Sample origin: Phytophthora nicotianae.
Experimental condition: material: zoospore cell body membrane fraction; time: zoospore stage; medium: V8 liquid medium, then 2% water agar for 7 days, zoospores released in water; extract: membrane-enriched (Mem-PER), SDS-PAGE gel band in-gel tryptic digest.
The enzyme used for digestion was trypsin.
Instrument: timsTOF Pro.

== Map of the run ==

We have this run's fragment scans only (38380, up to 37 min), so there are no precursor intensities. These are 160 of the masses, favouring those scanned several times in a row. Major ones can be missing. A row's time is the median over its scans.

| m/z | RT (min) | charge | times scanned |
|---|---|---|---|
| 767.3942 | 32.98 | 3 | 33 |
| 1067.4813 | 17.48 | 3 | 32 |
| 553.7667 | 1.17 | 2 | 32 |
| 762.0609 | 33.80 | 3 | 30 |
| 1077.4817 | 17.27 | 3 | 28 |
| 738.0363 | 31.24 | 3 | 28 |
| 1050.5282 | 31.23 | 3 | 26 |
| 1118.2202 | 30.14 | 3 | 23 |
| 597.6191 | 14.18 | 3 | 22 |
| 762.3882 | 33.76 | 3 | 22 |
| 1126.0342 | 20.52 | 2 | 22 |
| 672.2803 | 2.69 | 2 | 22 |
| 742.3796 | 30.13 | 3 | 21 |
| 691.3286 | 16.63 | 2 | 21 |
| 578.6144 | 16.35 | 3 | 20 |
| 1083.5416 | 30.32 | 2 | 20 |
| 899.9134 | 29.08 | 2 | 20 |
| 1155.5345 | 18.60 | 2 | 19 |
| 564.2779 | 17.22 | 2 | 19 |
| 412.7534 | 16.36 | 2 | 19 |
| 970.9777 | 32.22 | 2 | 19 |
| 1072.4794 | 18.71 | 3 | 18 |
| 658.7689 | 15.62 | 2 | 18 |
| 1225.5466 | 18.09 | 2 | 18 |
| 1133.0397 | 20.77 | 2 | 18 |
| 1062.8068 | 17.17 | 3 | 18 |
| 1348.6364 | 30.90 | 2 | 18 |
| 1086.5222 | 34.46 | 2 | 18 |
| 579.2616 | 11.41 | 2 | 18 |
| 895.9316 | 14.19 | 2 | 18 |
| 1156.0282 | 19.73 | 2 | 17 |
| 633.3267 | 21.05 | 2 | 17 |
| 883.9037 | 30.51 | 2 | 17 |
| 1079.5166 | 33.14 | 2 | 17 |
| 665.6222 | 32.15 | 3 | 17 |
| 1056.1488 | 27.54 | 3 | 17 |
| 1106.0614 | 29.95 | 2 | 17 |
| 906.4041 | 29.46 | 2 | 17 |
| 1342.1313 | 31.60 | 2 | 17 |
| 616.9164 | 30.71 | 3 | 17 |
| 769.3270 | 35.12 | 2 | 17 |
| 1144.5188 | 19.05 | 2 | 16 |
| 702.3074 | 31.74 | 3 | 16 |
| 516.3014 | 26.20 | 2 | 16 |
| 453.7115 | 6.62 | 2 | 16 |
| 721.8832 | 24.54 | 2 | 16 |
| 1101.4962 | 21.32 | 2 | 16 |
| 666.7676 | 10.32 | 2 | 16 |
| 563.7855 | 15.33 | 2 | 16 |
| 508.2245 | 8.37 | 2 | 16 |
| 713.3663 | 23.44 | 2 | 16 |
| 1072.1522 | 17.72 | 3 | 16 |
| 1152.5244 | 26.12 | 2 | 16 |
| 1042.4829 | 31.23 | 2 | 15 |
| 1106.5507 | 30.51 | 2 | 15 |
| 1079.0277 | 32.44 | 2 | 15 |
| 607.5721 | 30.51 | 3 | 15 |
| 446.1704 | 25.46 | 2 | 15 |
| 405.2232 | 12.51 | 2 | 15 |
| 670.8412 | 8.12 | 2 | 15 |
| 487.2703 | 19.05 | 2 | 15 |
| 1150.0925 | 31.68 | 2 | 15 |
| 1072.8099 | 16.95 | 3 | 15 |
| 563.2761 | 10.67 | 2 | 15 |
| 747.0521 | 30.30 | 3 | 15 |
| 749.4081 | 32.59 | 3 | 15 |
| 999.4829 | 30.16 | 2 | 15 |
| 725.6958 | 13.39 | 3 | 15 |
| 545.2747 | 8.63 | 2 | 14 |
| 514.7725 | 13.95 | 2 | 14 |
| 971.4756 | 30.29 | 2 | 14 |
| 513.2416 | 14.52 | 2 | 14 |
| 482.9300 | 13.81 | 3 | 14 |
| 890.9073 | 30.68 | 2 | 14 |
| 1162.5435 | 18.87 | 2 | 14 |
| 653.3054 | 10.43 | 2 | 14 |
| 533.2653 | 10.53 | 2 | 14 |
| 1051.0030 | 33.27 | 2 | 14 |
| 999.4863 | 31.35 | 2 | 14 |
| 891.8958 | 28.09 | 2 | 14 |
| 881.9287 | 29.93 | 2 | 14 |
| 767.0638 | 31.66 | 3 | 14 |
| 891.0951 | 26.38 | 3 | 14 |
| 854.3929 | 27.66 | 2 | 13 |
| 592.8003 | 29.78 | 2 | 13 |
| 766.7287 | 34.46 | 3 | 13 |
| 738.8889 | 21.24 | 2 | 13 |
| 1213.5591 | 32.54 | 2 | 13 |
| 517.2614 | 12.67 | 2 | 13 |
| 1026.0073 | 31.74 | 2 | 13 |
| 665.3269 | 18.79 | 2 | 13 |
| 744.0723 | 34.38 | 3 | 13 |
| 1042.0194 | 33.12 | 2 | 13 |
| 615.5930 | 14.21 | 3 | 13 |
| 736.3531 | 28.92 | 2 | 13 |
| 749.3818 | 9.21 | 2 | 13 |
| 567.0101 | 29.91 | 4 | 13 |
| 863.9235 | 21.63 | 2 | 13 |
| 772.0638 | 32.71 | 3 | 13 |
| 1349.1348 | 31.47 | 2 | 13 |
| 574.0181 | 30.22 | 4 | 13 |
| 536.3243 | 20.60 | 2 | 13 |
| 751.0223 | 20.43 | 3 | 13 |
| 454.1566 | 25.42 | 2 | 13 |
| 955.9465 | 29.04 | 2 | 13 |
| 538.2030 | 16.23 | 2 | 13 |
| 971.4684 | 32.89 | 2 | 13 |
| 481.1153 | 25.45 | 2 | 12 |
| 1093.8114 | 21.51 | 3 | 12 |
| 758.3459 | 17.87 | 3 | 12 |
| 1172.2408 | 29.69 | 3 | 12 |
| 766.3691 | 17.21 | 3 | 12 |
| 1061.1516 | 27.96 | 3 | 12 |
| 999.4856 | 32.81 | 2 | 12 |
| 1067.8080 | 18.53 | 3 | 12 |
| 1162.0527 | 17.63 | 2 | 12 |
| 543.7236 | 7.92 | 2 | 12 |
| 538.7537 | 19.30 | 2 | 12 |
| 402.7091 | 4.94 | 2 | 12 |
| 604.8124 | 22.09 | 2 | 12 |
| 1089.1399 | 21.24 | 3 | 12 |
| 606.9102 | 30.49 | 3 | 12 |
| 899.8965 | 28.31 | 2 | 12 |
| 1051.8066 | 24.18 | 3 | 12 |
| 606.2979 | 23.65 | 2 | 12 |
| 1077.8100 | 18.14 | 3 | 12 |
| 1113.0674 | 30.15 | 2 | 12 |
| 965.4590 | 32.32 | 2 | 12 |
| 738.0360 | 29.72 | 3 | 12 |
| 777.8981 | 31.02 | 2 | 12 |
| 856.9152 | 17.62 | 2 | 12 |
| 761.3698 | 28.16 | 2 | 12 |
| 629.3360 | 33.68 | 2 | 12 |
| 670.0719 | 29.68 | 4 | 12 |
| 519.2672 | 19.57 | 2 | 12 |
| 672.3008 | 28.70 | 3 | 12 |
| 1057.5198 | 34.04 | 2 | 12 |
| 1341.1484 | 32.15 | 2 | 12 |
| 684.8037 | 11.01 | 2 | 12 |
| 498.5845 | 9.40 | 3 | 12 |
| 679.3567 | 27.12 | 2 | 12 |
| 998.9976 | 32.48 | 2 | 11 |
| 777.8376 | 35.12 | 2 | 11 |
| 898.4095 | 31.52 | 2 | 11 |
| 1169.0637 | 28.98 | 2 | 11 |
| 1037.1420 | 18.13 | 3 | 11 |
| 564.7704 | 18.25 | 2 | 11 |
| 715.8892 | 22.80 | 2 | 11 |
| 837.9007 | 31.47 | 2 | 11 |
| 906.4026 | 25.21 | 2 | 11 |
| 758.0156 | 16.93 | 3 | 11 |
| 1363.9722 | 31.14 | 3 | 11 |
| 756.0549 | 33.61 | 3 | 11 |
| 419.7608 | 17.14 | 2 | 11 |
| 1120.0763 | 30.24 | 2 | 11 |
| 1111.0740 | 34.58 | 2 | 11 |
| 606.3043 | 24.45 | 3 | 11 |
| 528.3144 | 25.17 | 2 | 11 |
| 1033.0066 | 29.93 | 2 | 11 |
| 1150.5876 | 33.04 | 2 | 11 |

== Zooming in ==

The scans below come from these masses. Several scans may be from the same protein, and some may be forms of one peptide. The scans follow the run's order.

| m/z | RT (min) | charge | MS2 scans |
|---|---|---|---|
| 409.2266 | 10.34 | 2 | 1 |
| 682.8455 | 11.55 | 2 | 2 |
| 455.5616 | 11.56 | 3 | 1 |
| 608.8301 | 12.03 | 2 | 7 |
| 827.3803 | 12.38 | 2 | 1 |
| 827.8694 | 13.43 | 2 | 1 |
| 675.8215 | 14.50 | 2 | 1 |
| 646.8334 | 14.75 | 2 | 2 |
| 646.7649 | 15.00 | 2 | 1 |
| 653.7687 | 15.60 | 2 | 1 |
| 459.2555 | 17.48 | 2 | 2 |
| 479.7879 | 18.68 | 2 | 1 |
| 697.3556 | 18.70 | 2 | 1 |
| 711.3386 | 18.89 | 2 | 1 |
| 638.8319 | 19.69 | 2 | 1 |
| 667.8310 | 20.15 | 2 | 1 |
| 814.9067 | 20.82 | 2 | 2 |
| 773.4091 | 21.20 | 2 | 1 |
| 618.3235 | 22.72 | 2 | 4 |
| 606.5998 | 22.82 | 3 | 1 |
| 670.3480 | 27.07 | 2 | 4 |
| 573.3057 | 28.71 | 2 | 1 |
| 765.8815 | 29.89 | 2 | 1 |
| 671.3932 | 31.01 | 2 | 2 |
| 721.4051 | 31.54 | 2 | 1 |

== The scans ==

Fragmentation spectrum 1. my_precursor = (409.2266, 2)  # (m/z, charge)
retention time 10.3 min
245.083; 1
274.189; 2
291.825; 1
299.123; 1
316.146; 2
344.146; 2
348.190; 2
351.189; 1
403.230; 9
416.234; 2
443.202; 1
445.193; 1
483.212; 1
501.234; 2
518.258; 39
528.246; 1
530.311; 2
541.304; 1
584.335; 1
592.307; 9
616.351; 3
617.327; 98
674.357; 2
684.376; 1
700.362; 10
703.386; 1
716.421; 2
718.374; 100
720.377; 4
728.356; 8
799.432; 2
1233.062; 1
Candidate peptides:
1. VTVDEVR, probability 0.95
Protein: Twitchin (AM587_10015214, A0A0W8D3X8)
Fragment matches:
274.189 y2
344.146 int VDE
403.230 y3
445.193 int TVDE
501.234 y4-17
518.258 y4
617.327 y5
700.362 y6-18
718.374 y6

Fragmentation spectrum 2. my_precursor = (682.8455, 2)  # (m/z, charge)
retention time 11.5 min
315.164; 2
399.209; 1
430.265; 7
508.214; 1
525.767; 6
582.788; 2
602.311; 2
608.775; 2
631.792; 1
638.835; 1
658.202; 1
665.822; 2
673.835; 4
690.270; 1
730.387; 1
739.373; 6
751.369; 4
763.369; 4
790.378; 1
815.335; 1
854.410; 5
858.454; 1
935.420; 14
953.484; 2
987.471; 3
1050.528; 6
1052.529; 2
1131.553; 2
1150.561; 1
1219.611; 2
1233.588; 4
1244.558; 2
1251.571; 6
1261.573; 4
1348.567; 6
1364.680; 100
Candidate peptides:
1. LSNPVDHGDPVSK, probability 0.99
Protein: Twitchin (AM587_10015214, A0A0W8D3X8)
Fragment matches:
315.164 b3
430.265 y4
525.767 y10^2+
582.788 y11^2+
602.311 y6
673.835 p-18^2+
739.373 y7
763.369 b7
854.410 y8
935.420 b9
953.484 y9
1050.528 y10
1131.553 b11
1233.588 y12-18
1364.680 p

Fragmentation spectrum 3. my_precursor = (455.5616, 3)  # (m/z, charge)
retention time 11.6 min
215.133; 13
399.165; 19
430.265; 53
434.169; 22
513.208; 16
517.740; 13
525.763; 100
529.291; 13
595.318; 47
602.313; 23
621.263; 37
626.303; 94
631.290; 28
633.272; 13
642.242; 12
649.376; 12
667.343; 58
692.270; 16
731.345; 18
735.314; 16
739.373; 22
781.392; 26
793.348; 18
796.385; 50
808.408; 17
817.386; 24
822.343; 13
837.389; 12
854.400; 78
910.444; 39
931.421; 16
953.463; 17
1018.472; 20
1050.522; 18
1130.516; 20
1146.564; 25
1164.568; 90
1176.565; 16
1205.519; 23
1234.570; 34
The same neutral mass as scan 2, in a different charge state and at about the same time. Shared peaks include that scan's y4, y6, y7, y8, y9, y10 and y10^2+.
Candidate peptides:
1. LSNPVDHGDPVSK, probability 0.99
Protein: Twitchin (AM587_10015214, A0A0W8D3X8)
Fragment matches:
430.265 y4
525.763 y10^2+
602.313 y6
621.263 int PVDHGD
739.373 y7
854.400 y8
953.463 y9
1050.522 y10
1146.564 y11-18
1164.568 y11
1234.570 y12-17

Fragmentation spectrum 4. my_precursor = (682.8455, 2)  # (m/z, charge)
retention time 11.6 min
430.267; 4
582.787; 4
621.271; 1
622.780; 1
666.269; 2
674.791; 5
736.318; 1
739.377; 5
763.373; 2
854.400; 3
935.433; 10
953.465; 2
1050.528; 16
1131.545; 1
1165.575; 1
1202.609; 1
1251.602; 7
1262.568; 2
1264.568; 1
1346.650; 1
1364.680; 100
The same precursor as scan 2 and at about the same time. The peaks in common include that scan's b9, b11, y4, y7, y8, y9, y10 and y11^2+.
Candidate peptides:
1. LSNPVDHGDPVSK, probability 0.99
Protein: Twitchin (AM587_10015214, A0A0W8D3X8)
Fragment matches:
430.267 y4
582.787 y11^2+
739.377 y7
763.373 b7
854.400 y8
935.433 b9
953.465 y9
1050.528 y10
1131.545 b11
1251.602 y12
1364.680 p

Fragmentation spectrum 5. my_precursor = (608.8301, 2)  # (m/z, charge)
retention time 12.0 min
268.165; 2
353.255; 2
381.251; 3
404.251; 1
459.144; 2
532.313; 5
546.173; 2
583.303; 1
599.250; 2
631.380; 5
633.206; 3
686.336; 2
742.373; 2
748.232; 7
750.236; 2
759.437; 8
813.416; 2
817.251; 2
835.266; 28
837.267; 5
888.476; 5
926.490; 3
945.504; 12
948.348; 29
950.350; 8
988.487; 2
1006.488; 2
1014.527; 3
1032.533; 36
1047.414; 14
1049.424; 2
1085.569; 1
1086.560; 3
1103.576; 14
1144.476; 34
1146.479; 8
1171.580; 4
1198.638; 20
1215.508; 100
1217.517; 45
Candidate peptides:
1. IASGEQVQIGSK, probability 0.99
Protein: Twitchin (AM587_10015214, A0A0W8D3X8)
Fragment matches:
404.251 y4
532.313 y5
631.380 y6
759.437 y7
813.416 b8
888.476 y8
926.490 b9
945.504 y9
1014.527 y10-18
1032.533 y10
1085.569 y11-18
1086.560 y11-17
1103.576 y11

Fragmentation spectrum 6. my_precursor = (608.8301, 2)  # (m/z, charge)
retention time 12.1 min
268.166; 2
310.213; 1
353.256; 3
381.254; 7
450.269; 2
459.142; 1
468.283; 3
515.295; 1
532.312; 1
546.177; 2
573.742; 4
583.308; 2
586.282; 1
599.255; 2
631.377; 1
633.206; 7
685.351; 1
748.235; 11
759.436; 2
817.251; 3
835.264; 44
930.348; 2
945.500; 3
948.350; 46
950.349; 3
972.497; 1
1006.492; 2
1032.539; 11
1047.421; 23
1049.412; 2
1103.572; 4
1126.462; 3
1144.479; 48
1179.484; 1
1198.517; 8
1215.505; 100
The same precursor as scan 5 and at about the same time. The peaks in common include scan 5's y5, y6, y7, y9, y10 and y11.
Candidate peptides:
1. IASGEQVQIGSK, probability 0.90
Protein: Twitchin (AM587_10015214, A0A0W8D3X8)
Fragment matches:
532.312 y5
586.282 b6
631.377 y6
685.351 b7
759.436 y7
945.500 y9
1032.539 y10
1103.572 y11

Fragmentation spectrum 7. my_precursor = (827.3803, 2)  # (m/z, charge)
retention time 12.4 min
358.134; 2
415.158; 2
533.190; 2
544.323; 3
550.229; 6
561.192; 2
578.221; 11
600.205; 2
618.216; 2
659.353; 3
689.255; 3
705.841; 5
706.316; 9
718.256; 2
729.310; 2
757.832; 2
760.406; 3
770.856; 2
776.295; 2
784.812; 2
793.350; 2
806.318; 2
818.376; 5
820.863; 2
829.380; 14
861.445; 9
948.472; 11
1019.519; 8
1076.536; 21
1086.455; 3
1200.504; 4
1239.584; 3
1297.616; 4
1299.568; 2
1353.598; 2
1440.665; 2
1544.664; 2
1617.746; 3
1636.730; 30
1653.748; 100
Candidate peptides:
1. NENGYGASTTDLQQR, probability 0.99
Protein: Twitchin (AM587_10015214, A0A0W8D3X8)
Fragment matches:
358.134 b3
415.158 b4
544.323 y4
550.229 a5
561.192 b5-17
578.221 b5
618.216 b6-17
659.353 y5
689.255 b7-17
705.841 y13^2+
760.406 y6
776.295 b8-17
818.376 p-18^2+
861.445 y7
948.472 y8
1019.519 y9
1076.536 y10
1239.584 y11
1653.748 p

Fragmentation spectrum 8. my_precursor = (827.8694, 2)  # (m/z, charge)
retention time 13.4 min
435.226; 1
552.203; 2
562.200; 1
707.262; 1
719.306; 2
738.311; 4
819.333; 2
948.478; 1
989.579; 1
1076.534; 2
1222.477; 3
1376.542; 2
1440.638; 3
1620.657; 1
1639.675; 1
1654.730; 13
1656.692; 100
Candidate peptides:
1. NEN[+0.9840]GYGASTTDLQQR, probability 0.50
2. N[+0.9840]ENGYGASTTDLQQR, probability 0.10
Protein: Twitchin (AM587_10015214, A0A0W8D3X8), if the peptide is right
Fragment matches (first sequence):
707.262 b7
948.478 y8
1076.534 y10
1654.730 p

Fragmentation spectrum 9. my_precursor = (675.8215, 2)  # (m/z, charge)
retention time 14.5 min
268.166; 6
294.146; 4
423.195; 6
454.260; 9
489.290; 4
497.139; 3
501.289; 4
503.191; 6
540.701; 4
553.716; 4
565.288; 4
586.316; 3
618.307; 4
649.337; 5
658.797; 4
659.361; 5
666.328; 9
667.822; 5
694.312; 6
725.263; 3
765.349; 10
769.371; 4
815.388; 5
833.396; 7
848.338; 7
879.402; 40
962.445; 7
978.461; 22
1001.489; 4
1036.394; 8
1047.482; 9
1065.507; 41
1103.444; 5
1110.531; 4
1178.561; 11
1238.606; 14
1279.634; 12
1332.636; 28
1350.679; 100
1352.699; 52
Candidate peptides:
1. ATLSVNAEAAEM[+15.9949]K, probability 0.90
Protein: Twitchin (AM587_10015214, A0A0W8D3X8)
Fragment matches:
268.166 b3-18
294.146 y2
423.195 y3
454.260 b5-18
586.316 b6
694.312 y6
765.349 y7
769.371 b8-17
879.402 y8
978.461 y9
1001.489 y10-64
1047.482 y10-18
1065.507 y10
1178.561 y11
1279.634 y12

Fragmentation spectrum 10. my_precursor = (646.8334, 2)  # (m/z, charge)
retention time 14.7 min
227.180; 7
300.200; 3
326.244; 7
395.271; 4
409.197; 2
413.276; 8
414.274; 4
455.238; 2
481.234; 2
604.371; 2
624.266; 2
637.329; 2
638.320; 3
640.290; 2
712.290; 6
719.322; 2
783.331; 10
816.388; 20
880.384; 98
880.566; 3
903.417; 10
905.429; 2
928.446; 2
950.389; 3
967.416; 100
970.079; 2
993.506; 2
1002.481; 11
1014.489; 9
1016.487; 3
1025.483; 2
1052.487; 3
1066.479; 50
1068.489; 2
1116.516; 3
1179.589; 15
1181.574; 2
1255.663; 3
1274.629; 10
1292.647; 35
Candidate peptides:
1. ILVSPASDTSM[+15.9949]R, probability 0.99
Protein: Twitchin (AM587_10015214, A0A0W8D3X8)
Fragment matches:
326.244 b3
413.276 b4
638.320 p-17^2+
712.290 y6
783.331 y7
816.388 y8-64
880.384 y8
903.417 y9-64
950.389 y9-17
967.416 y9
1002.481 y10-64
1066.479 y10
1292.647 p

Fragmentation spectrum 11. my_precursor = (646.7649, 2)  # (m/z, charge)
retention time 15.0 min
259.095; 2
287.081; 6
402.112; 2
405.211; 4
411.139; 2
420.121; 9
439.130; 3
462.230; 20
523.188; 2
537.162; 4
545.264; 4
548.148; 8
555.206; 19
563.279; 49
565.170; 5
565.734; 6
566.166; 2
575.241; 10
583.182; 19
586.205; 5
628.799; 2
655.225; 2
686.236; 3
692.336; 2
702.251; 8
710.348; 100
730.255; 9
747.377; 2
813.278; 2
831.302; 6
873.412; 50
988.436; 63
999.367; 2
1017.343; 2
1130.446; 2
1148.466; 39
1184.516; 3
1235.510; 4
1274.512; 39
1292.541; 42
Candidate peptides:
1. GSC[+57.0215]DYFTGETR, probability 0.99
Protein: Twitchin (AM587_10015214, A0A0W8D3X8)
Fragment matches:
287.081 b3-18
402.112 b4-18
405.211 y3
420.121 b4
439.130 int C[+57.0215]DY
462.230 y4
545.264 y5-18
563.279 y5
565.170 b5-18
565.734 y9-18^2+
583.182 b5
692.336 y6-18
710.348 y6
730.255 b6
813.278 b7-18
831.302 b7
873.412 y7
988.436 y8
999.367 b9-18
1017.343 b9
1130.446 y9-18
1148.466 y9
1235.510 y10

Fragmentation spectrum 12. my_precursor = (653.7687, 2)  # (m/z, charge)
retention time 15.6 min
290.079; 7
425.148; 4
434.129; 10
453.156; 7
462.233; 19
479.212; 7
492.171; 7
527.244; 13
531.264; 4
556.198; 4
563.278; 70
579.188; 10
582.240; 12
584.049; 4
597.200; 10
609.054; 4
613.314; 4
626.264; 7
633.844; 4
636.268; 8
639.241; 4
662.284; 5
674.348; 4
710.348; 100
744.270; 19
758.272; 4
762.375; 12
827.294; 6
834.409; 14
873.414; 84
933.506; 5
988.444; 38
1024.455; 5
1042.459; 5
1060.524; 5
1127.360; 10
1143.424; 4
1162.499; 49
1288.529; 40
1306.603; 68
Against scan 11, this peptide measures about 14.01 Da heavier. Recurring here: that scan's y4, y5, y6, y7 and y8. Shifted by that mass: scan 11's b4 to 434.129, b5 to 597.200, b6 to 744.270, y9 to 1162.499.
Candidate peptides:
1. GSC[+71.0371]DYFTGETR, probability 0.90
Protein: Twitchin (AM587_10015214, A0A0W8D3X8)
Fragment matches:
434.129 b4
462.233 y4
563.278 y5
579.188 b5-18
597.200 b5
710.348 y6
744.270 b6
827.294 b7-18
873.414 y7
988.444 y8
1162.499 y9

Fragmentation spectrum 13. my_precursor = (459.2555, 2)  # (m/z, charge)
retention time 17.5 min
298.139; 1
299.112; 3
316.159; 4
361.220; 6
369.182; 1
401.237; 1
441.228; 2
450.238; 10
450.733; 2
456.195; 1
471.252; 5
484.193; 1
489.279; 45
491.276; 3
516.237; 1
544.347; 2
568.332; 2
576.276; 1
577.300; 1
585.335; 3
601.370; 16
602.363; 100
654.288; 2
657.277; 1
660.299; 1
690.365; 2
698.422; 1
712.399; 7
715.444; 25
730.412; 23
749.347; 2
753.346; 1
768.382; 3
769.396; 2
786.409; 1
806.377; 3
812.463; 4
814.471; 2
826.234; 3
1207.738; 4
Candidate peptides:
1. DSIIQVSR, probability 0.98
Protein: Twitchin (AM587_10015214, A0A0W8D3X8)
Fragment matches:
298.139 b3-18
361.220 y3
489.279 y4
585.335 y5-17
602.363 y5
698.422 y6-17
715.444 y6

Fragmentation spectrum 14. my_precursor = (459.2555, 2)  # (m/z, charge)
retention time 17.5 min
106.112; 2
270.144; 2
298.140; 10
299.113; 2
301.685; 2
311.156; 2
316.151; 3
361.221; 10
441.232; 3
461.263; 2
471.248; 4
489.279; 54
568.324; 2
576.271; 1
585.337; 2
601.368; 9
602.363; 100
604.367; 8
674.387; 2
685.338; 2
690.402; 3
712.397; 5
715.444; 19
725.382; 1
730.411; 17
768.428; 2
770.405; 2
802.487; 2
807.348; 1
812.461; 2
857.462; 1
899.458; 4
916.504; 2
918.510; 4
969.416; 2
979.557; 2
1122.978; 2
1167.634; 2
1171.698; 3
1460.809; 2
The same precursor as scan 13 and at about the same time. Recurring here: scan 13's y3, y4, y5 and y6.
Candidate peptides:
1. DSIIQVSR, probability 0.99
Protein: Twitchin (AM587_10015214, A0A0W8D3X8)
Fragment matches:
298.140 b3-18
301.685 y5^2+
316.151 b3
361.221 y3
489.279 y4
585.337 y5-17
602.363 y5
715.444 y6
725.382 b7-18
802.487 y7

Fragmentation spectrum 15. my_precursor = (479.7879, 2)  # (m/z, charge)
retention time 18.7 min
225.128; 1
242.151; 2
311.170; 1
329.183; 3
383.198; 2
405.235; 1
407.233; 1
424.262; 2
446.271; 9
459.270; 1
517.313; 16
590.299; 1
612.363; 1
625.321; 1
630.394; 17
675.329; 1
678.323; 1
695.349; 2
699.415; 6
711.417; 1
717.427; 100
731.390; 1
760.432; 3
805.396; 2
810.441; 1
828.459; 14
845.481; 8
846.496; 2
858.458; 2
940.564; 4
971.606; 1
Candidate peptides:
1. LQSLATIGR, probability 0.99
Protein: Twitchin (AM587_10015214, A0A0W8D3X8)
Fragment matches:
242.151 b2
311.170 b3-18
329.183 b3
424.262 b4-18
446.271 y4
517.313 y5
630.394 y6
699.415 y7-18
717.427 y7
828.459 y8-17
845.481 y8

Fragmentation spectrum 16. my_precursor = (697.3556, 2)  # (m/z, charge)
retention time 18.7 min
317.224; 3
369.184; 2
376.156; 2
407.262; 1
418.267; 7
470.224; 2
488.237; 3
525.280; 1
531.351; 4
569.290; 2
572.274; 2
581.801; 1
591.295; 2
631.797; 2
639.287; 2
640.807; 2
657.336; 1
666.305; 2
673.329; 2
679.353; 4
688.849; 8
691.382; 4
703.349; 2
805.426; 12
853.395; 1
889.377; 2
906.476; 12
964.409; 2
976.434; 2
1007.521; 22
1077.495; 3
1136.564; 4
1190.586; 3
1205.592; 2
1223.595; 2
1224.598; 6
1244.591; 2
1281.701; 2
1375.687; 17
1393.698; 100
Candidate peptides:
1. LGSETTNC[+57.0215]ITLGK, probability 0.99
Protein: Twitchin (AM587_10015214, A0A0W8D3X8)
Fragment matches:
418.267 y4
470.224 b5-18
488.237 b5
531.351 y5
640.807 y12^2+
691.382 y6
805.426 y7
906.476 y8
976.434 b9
1007.521 y9
1077.495 b10
1136.564 y10
1190.586 b11
1205.592 y11-18
1223.595 y11
1393.698 p

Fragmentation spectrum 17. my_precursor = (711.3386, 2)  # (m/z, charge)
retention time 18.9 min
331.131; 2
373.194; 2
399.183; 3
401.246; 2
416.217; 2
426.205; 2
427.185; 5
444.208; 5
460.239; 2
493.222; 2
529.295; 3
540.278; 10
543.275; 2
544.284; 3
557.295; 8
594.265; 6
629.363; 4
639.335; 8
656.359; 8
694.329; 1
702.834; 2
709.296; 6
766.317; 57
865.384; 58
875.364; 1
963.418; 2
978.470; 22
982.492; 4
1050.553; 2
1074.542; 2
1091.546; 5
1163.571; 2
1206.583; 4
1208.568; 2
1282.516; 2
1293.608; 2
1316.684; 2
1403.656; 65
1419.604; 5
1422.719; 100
Candidate peptides:
1. QSDLLVGDTTGC[+57.0215]R, probability 0.99
Protein: Twitchin (AM587_10015214, A0A0W8D3X8)
Fragment matches:
331.131 b3
416.217 a4
426.205 b4-18
427.185 b4-17
444.208 b4
493.222 y4
557.295 b5
594.265 y5
639.335 b6-17
656.359 b6
702.834 p-17^2+
709.296 y6
766.317 y7
865.384 y8
978.470 y9
1074.542 y10-17
1091.546 y10
1206.583 y11
1293.608 y12

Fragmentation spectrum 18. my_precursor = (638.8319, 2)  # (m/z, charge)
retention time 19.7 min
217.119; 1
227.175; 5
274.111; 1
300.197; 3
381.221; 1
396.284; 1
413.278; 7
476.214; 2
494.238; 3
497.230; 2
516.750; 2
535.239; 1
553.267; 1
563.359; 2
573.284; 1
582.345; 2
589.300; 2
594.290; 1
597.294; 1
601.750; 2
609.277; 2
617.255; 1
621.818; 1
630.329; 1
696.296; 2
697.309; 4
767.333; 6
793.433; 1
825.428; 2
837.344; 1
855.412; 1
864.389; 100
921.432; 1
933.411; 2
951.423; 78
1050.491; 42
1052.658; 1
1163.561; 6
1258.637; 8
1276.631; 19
Against scan 10, this peptide measures about 16.00 Da lighter. Shared peaks include that scan's b4. Shifted by that mass: that scan's y6 to 696.296, y7 to 767.333, y8 to 864.389, y9 to 951.423, y10 to 1050.491.
Candidate peptides:
1. ILVSPASDTSMR, probability 0.99
Protein: Twitchin (AM587_10015214, A0A0W8D3X8)
Fragment matches:
227.175 b2
413.278 b4
476.214 y9^2+
494.238 y4
516.750 y10-18^2+
563.359 b6-18
573.284 y11-18^2+
609.277 y5
630.329 p-17^2+
696.296 y6
767.333 y7
864.389 y8
933.411 y9-18
951.423 y9
1050.491 y10
1163.561 y11

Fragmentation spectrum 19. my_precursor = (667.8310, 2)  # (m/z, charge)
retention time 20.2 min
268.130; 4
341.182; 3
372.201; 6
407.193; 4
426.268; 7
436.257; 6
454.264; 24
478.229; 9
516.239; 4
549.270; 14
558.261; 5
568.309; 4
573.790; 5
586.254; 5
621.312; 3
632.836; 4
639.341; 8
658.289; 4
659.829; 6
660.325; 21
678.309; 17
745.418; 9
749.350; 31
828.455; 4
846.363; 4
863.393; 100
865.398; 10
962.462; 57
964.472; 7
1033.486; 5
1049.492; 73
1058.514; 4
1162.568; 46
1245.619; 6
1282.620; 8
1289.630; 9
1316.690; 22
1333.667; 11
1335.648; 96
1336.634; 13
Candidate peptides:
1. ATLSVNAEAAEMK, probability 0.99
Protein: Twitchin (AM587_10015214, A0A0W8D3X8)
Fragment matches:
407.193 y3
454.264 b5-18
478.229 y4
516.239 y10-18^2+
549.270 y5
568.309 b6-18
639.341 b7-18
678.309 y6
749.350 y7
846.363 y8-17
863.393 y8
962.462 y9
1049.492 y10
1162.568 y11
1245.619 y12-18

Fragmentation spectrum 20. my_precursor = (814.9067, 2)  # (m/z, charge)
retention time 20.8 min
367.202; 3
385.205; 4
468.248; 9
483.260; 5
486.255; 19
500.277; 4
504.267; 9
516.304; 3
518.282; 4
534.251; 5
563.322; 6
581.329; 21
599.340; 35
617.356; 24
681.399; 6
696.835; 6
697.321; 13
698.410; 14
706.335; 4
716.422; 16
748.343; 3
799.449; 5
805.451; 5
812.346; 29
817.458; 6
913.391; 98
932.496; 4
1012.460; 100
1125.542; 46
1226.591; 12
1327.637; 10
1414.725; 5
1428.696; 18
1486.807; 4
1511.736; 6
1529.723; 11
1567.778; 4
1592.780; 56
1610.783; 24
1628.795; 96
Candidate peptides:
1. VTTTTIVTDYDNTGK, probability 0.99
Protein: Twitchin (AM587_10015214, A0A0W8D3X8)
Fragment matches:
385.205 b4-18
486.255 b5-18
504.267 b5
534.251 y5
599.340 b6-18
617.356 b6
697.321 y6
698.410 b7-18
706.335 y13-17^2+
716.422 b7
799.449 b8-18
812.346 y7
817.458 b8
913.391 y8
932.496 b9
1012.460 y9
1125.542 y10
1226.591 y11
1327.637 y12
1428.696 y13
1511.736 y14-18
1529.723 y14
1628.795 p

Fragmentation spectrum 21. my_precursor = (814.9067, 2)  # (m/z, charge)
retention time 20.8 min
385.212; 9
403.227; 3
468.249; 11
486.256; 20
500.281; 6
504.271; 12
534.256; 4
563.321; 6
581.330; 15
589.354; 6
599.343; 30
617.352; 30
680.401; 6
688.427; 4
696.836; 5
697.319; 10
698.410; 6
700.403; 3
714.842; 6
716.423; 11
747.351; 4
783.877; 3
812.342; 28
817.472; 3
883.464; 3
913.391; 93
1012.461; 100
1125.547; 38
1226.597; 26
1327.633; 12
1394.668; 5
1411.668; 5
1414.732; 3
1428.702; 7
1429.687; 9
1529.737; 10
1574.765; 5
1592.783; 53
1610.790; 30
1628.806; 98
The same precursor as scan 20 and at about the same time. Recurring here: that scan's y7, y8, y9, y10, y11, y12, y13 and y14.
Candidate peptides:
1. VTTTTIVTDYDNTGK, probability 0.99
Protein: Twitchin (AM587_10015214, A0A0W8D3X8)
Fragment matches:
385.212 b4-18
486.256 b5-18
504.271 b5
534.256 y5
589.354 a6
599.343 b6-18
617.352 b6
688.427 a7
697.319 y6
698.410 b7-18
714.842 y13^2+
716.423 b7
812.342 y7
817.472 b8
913.391 y8
1012.461 y9
1125.547 y10
1226.597 y11
1327.633 y12
1411.668 y13-17
1428.702 y13
1529.737 y14
1628.806 p

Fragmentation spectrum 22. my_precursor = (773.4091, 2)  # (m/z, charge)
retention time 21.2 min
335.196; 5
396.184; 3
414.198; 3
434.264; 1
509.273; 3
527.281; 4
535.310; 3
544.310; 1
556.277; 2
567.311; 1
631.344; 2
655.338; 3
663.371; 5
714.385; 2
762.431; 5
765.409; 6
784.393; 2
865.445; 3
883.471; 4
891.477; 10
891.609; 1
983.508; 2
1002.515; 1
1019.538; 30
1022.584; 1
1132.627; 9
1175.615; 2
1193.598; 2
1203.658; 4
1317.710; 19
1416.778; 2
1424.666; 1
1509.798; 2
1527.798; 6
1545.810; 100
Candidate peptides:
1. EVGGAIQEVQTVSTK, probability 0.99
Protein: Twitchin (AM587_10015214, A0A0W8D3X8)
Fragment matches:
335.196 y3
396.184 b5-18
414.198 b5
434.264 y4
509.273 b6-18
527.281 b6
535.310 y5
655.338 b7
663.371 y6
762.431 y7
784.393 b8
865.445 b9-18
891.477 y8
1002.515 y9-17
1019.538 y9
1132.627 y10
1193.598 b12-18
1203.658 y11
1317.710 y13
1416.778 y14
1545.810 p

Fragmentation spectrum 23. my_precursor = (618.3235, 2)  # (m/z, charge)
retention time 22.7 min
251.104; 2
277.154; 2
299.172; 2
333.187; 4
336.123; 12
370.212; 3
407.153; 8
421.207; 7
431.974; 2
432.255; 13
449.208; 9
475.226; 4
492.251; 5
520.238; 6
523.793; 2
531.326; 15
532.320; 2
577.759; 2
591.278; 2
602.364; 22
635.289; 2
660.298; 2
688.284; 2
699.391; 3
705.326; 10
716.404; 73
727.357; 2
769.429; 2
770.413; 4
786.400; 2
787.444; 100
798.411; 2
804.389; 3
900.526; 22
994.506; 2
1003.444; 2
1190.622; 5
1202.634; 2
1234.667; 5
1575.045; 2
Candidate peptides:
1. GDYLANAVVASR, probability 0.99
Protein: Twitchin (AM587_10015214, A0A0W8D3X8)
Fragment matches:
277.154 int YL
299.172 int LAN
333.187 y3
336.123 b3
370.212 int LANA
421.207 a4
432.255 y4
449.208 b4
520.238 b5
523.793 y10-17^2+
531.326 y5
602.364 y6
688.284 b7-17
699.391 y7-17
705.326 b7
716.404 y7
769.429 y8-18
770.413 y8-17
787.444 y8
804.389 b8
900.526 y9

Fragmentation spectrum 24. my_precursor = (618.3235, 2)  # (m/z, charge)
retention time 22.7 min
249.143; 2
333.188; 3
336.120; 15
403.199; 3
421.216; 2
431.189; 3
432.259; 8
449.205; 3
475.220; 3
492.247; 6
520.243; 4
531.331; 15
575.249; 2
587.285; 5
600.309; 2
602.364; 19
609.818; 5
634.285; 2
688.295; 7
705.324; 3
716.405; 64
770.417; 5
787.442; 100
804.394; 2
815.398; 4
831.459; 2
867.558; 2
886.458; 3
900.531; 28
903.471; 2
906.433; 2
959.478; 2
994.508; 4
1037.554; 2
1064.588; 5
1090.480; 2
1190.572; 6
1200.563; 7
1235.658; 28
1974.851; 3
The same precursor as scan 23 and at about the same time. Shared peaks include that scan's b8, y3, y4, y5, y6, y7, y8 and y9.
Candidate peptides:
1. GDYLANAVVASR, probability 0.99
Protein: Twitchin (AM587_10015214, A0A0W8D3X8)
Fragment matches:
333.188 y3
336.120 b3
431.189 b4-18
432.259 y4
449.205 b4
492.247 a5
520.243 b5
531.331 y5
602.364 y6
609.818 p-17^2+
634.285 b6
688.295 b7-17
705.324 b7
716.405 y7
770.417 y8-17
787.442 y8
804.394 b8
900.531 y9
903.471 b9

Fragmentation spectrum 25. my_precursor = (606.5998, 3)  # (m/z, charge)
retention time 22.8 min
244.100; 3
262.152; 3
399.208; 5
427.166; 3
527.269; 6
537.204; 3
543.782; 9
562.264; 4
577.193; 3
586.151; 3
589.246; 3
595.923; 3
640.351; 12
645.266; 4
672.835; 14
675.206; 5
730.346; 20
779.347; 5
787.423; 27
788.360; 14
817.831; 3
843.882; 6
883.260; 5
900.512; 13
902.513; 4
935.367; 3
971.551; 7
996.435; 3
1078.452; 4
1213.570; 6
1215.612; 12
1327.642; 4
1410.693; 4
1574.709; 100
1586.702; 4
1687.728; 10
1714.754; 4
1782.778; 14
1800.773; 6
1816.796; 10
Candidate peptides:
1. DQDDEEDAIFIQHSR, probability 0.99
Protein: Twitchin (AM587_10015214, A0A0W8D3X8)
Fragment matches:
262.152 y2
399.208 y3
527.269 y4
543.782 y9^2+
640.351 y5
672.835 y11^2+
730.346 y12^2+
779.347 y13-17^2+
787.423 y6
900.512 y7
971.551 y8
1215.612 y10
1327.642 y11-17
1574.709 y13

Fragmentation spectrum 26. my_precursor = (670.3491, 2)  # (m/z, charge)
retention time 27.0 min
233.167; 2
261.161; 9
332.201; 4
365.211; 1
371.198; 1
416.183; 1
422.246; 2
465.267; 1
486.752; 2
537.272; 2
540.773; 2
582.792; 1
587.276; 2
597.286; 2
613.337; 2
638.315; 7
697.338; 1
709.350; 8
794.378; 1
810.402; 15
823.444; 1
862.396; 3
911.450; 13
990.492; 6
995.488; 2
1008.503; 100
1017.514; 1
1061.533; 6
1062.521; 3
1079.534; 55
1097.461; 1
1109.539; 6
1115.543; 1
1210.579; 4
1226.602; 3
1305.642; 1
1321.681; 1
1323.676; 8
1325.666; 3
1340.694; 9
Candidate peptides:
1. LFAPTTATDGAFK, probability 0.99
Protein: Twitchin (AM587_10015214, A0A0W8D3X8)
Fragment matches:
233.167 a2
261.161 b2
332.201 b3
422.246 y4
537.272 y5
613.337 b6-18
638.315 y6
709.350 y7
810.402 y8
911.450 y9
990.492 y10-18
1008.503 y10
1061.533 y11-18
1062.521 y11-17
1079.534 y11
1226.602 y12

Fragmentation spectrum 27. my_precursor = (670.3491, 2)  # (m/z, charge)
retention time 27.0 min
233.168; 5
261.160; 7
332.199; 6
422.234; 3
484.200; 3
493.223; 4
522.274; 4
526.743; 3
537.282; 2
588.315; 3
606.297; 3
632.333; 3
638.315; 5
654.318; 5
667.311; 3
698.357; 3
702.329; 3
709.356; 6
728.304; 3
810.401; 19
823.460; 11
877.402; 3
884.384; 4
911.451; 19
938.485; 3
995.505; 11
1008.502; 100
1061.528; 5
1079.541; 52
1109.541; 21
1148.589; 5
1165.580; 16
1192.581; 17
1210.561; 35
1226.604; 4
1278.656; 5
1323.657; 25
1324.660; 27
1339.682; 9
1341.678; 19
The same precursor as scan 26 and at about the same time. The peaks in common include scan 26's b3, y6, y7, y8, y9, y10, y11 and y12.
Candidate peptides:
1. LFAPTTATDGAFK, probability 0.99
Protein: Twitchin (AM587_10015214, A0A0W8D3X8)
Fragment matches:
233.168 a2
261.160 b2
332.199 b3
638.315 y6
709.356 y7
810.401 y8
911.451 y9
1008.502 y10
1061.528 y11-18
1079.541 y11
1226.604 y12

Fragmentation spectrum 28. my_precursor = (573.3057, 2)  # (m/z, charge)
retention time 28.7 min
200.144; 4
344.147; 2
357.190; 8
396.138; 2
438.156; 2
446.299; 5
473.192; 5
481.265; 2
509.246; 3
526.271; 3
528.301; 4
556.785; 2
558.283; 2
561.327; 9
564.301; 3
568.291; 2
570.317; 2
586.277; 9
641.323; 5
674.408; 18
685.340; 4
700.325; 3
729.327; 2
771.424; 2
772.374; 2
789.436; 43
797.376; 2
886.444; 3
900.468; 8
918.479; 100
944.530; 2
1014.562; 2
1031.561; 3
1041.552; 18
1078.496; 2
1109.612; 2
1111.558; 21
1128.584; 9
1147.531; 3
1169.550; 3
Candidate peptides:
1. NLEDLDLVSK, probability 0.99
Protein: Twitchin (AM587_10015214, A0A0W8D3X8)
Fragment matches:
344.147 int DLD
446.299 y4
473.192 int EDLD
561.327 y5
564.301 p-18^2+
674.408 y6
700.325 b6
771.424 y7-18
789.436 y7
900.468 y8-18
918.479 y8
1031.561 y9

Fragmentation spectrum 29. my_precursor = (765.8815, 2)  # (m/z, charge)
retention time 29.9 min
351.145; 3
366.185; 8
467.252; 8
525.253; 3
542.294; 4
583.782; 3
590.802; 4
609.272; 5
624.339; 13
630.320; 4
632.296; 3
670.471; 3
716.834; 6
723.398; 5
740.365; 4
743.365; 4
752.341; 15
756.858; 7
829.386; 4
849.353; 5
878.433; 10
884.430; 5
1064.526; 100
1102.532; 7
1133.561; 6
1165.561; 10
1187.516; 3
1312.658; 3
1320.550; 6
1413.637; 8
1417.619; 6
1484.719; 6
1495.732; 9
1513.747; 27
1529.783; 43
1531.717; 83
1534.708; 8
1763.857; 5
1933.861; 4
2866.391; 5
Candidate peptides:
1. AFFTPEDVPGPPEK, probability 0.80
Protein: Twitchin (AM587_10015214, A0A0W8D3X8), if the peptide is right
Fragment matches:
366.185 b3
624.339 y6
723.398 y7
756.858 p-18^2+
1064.526 y10
1165.561 y11
1312.658 y12

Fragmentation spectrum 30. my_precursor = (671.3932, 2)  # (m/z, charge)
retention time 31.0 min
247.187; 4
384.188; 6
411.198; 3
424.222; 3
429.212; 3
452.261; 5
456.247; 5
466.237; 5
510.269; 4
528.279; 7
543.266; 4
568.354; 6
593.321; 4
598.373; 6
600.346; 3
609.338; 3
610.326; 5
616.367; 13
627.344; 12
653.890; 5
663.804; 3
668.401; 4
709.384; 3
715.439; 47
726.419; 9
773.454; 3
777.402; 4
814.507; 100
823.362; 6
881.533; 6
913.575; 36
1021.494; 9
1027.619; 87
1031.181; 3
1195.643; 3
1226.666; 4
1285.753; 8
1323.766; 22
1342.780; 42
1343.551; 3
Candidate peptides:
1. GTGVNVVVQEIVK, probability 0.90
Protein: Twitchin (AM587_10015214, A0A0W8D3X8)
Fragment matches:
411.198 b5-18
429.212 b5
456.247 int VVQE
510.269 b6-18
528.279 b6
609.338 b7-18
610.326 b7-17
616.367 y5
627.344 b7
709.384 b8-17
715.439 y6
726.419 b8
814.507 y7
913.575 y8
1027.619 y9

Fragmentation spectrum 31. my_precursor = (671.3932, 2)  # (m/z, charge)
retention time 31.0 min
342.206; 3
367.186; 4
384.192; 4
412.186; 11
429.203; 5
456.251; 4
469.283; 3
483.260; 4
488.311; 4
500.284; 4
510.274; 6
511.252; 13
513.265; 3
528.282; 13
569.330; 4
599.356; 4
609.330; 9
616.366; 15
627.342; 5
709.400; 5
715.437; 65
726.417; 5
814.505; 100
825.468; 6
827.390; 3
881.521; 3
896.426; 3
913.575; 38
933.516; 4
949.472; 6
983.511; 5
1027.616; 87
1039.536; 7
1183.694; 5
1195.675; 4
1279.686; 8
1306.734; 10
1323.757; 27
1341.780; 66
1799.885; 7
Same precursor as scan 30 and at about the same time. Recurring here: that scan's b6, b7, b8, y5, y6, y7, y8 and y9.
Candidate peptides:
1. GTGVNVVVQEIVK, probability 0.99
Protein: Twitchin (AM587_10015214, A0A0W8D3X8)
Fragment matches:
342.206 int EIV
412.186 b5-17
429.203 b5
488.311 y4
500.284 a6
510.274 b6-18
511.252 b6-17
528.282 b6
599.356 a7
609.330 b7-18
616.366 y5
627.342 b7
709.400 b8-17
715.437 y6
726.417 b8
814.505 y7
913.575 y8
983.511 b10
1027.616 y9
1183.694 y11
1195.675 b12
1341.780 p

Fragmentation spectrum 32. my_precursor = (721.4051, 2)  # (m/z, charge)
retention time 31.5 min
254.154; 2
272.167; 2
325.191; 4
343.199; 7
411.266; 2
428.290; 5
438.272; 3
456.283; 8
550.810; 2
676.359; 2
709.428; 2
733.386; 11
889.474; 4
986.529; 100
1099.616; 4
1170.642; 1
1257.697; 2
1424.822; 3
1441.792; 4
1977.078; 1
Candidate peptides:
1. ALSALPGVGSIDVSR, probability 0.99
Protein: Twitchin (AM587_10015214, A0A0W8D3X8)
Fragment matches:
254.154 b3-18
325.191 b4-18
343.199 b4
428.290 a5
438.272 b5-18
456.283 b5
676.359 y6
709.428 b8
733.386 y7
889.474 y9
986.529 y10
1099.616 y11
1170.642 y12
1257.697 y13

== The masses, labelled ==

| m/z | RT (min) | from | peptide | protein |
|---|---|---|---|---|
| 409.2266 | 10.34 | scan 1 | VTVDEVR | Twitchin (A0A0W8D3X8) |
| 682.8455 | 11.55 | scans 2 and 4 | LSNPVDHGDPVSK | Twitchin (A0A0W8D3X8) |
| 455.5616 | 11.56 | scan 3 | LSNPVDHGDPVSK | Twitchin (A0A0W8D3X8) |
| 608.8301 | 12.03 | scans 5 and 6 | IASGEQVQIGSK | Twitchin (A0A0W8D3X8) |
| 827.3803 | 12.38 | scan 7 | NENGYGASTTDLQQR | Twitchin (A0A0W8D3X8) |
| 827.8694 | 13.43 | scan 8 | NEN[+0.9840]GYGASTTDLQQR (only a guess) | Twitchin (A0A0W8D3X8), if the peptide is right |
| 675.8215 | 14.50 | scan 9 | ATLSVNAEAAEM[+15.9949]K | Twitchin (A0A0W8D3X8) |
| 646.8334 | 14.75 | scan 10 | ILVSPASDTSM[+15.9949]R | Twitchin (A0A0W8D3X8) |
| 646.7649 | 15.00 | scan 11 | GSC[+57.0215]DYFTGETR | Twitchin (A0A0W8D3X8) |
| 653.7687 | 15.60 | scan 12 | GSC[+71.0371]DYFTGETR | Twitchin (A0A0W8D3X8) |
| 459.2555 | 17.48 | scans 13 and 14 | DSIIQVSR | Twitchin (A0A0W8D3X8) |
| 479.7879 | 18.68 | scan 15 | LQSLATIGR | Twitchin (A0A0W8D3X8) |
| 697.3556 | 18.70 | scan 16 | LGSETTNC[+57.0215]ITLGK | Twitchin (A0A0W8D3X8) |
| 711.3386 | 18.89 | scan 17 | QSDLLVGDTTGC[+57.0215]R | Twitchin (A0A0W8D3X8) |
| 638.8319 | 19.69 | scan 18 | ILVSPASDTSMR | Twitchin (A0A0W8D3X8) |
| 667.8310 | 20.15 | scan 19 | ATLSVNAEAAEMK | Twitchin (A0A0W8D3X8) |
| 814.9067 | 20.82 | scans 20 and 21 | VTTTTIVTDYDNTGK | Twitchin (A0A0W8D3X8) |
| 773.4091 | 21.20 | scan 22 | EVGGAIQEVQTVSTK | Twitchin (A0A0W8D3X8) |
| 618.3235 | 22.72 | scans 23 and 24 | GDYLANAVVASR | Twitchin (A0A0W8D3X8) |
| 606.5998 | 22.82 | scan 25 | DQDDEEDAIFIQHSR | Twitchin (A0A0W8D3X8) |
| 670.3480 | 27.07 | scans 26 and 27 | LFAPTTATDGAFK | Twitchin (A0A0W8D3X8) |
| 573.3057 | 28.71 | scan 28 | NLEDLDLVSK | Twitchin (A0A0W8D3X8) |
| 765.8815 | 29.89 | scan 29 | AFFTPEDVPGPPEK (uncertain) | Twitchin (A0A0W8D3X8), if the peptide is right |
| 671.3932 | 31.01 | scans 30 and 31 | GTGVNVVVQEIVK | Twitchin (A0A0W8D3X8) |
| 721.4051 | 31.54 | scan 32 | ALSALPGVGSIDVSR | Twitchin (A0A0W8D3X8) |

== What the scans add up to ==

- Scans 1, 2, 3, 4, 5, 6, 7, 9, 10, 11, 12, 13, 14, 15, 16, 17, 18, 19, 20, 21, 22, 23, 24, 25, 26, 27, 28, 30, 31 and 32: 19 peptides of Twitchin (AM587_10015214, A0A0W8D3X8). These scans cover residues 29-40, 157-169, 323-334, 368-380, 382-396, 462-488, 523-531, 570-582, 609-623, 658-670, 915-927, 930-942, 952-968, 972-986, 1004-1011, 1042-1052 and 1191-1205 of its 7384 residues. Scans 8 and 29 may belong here too.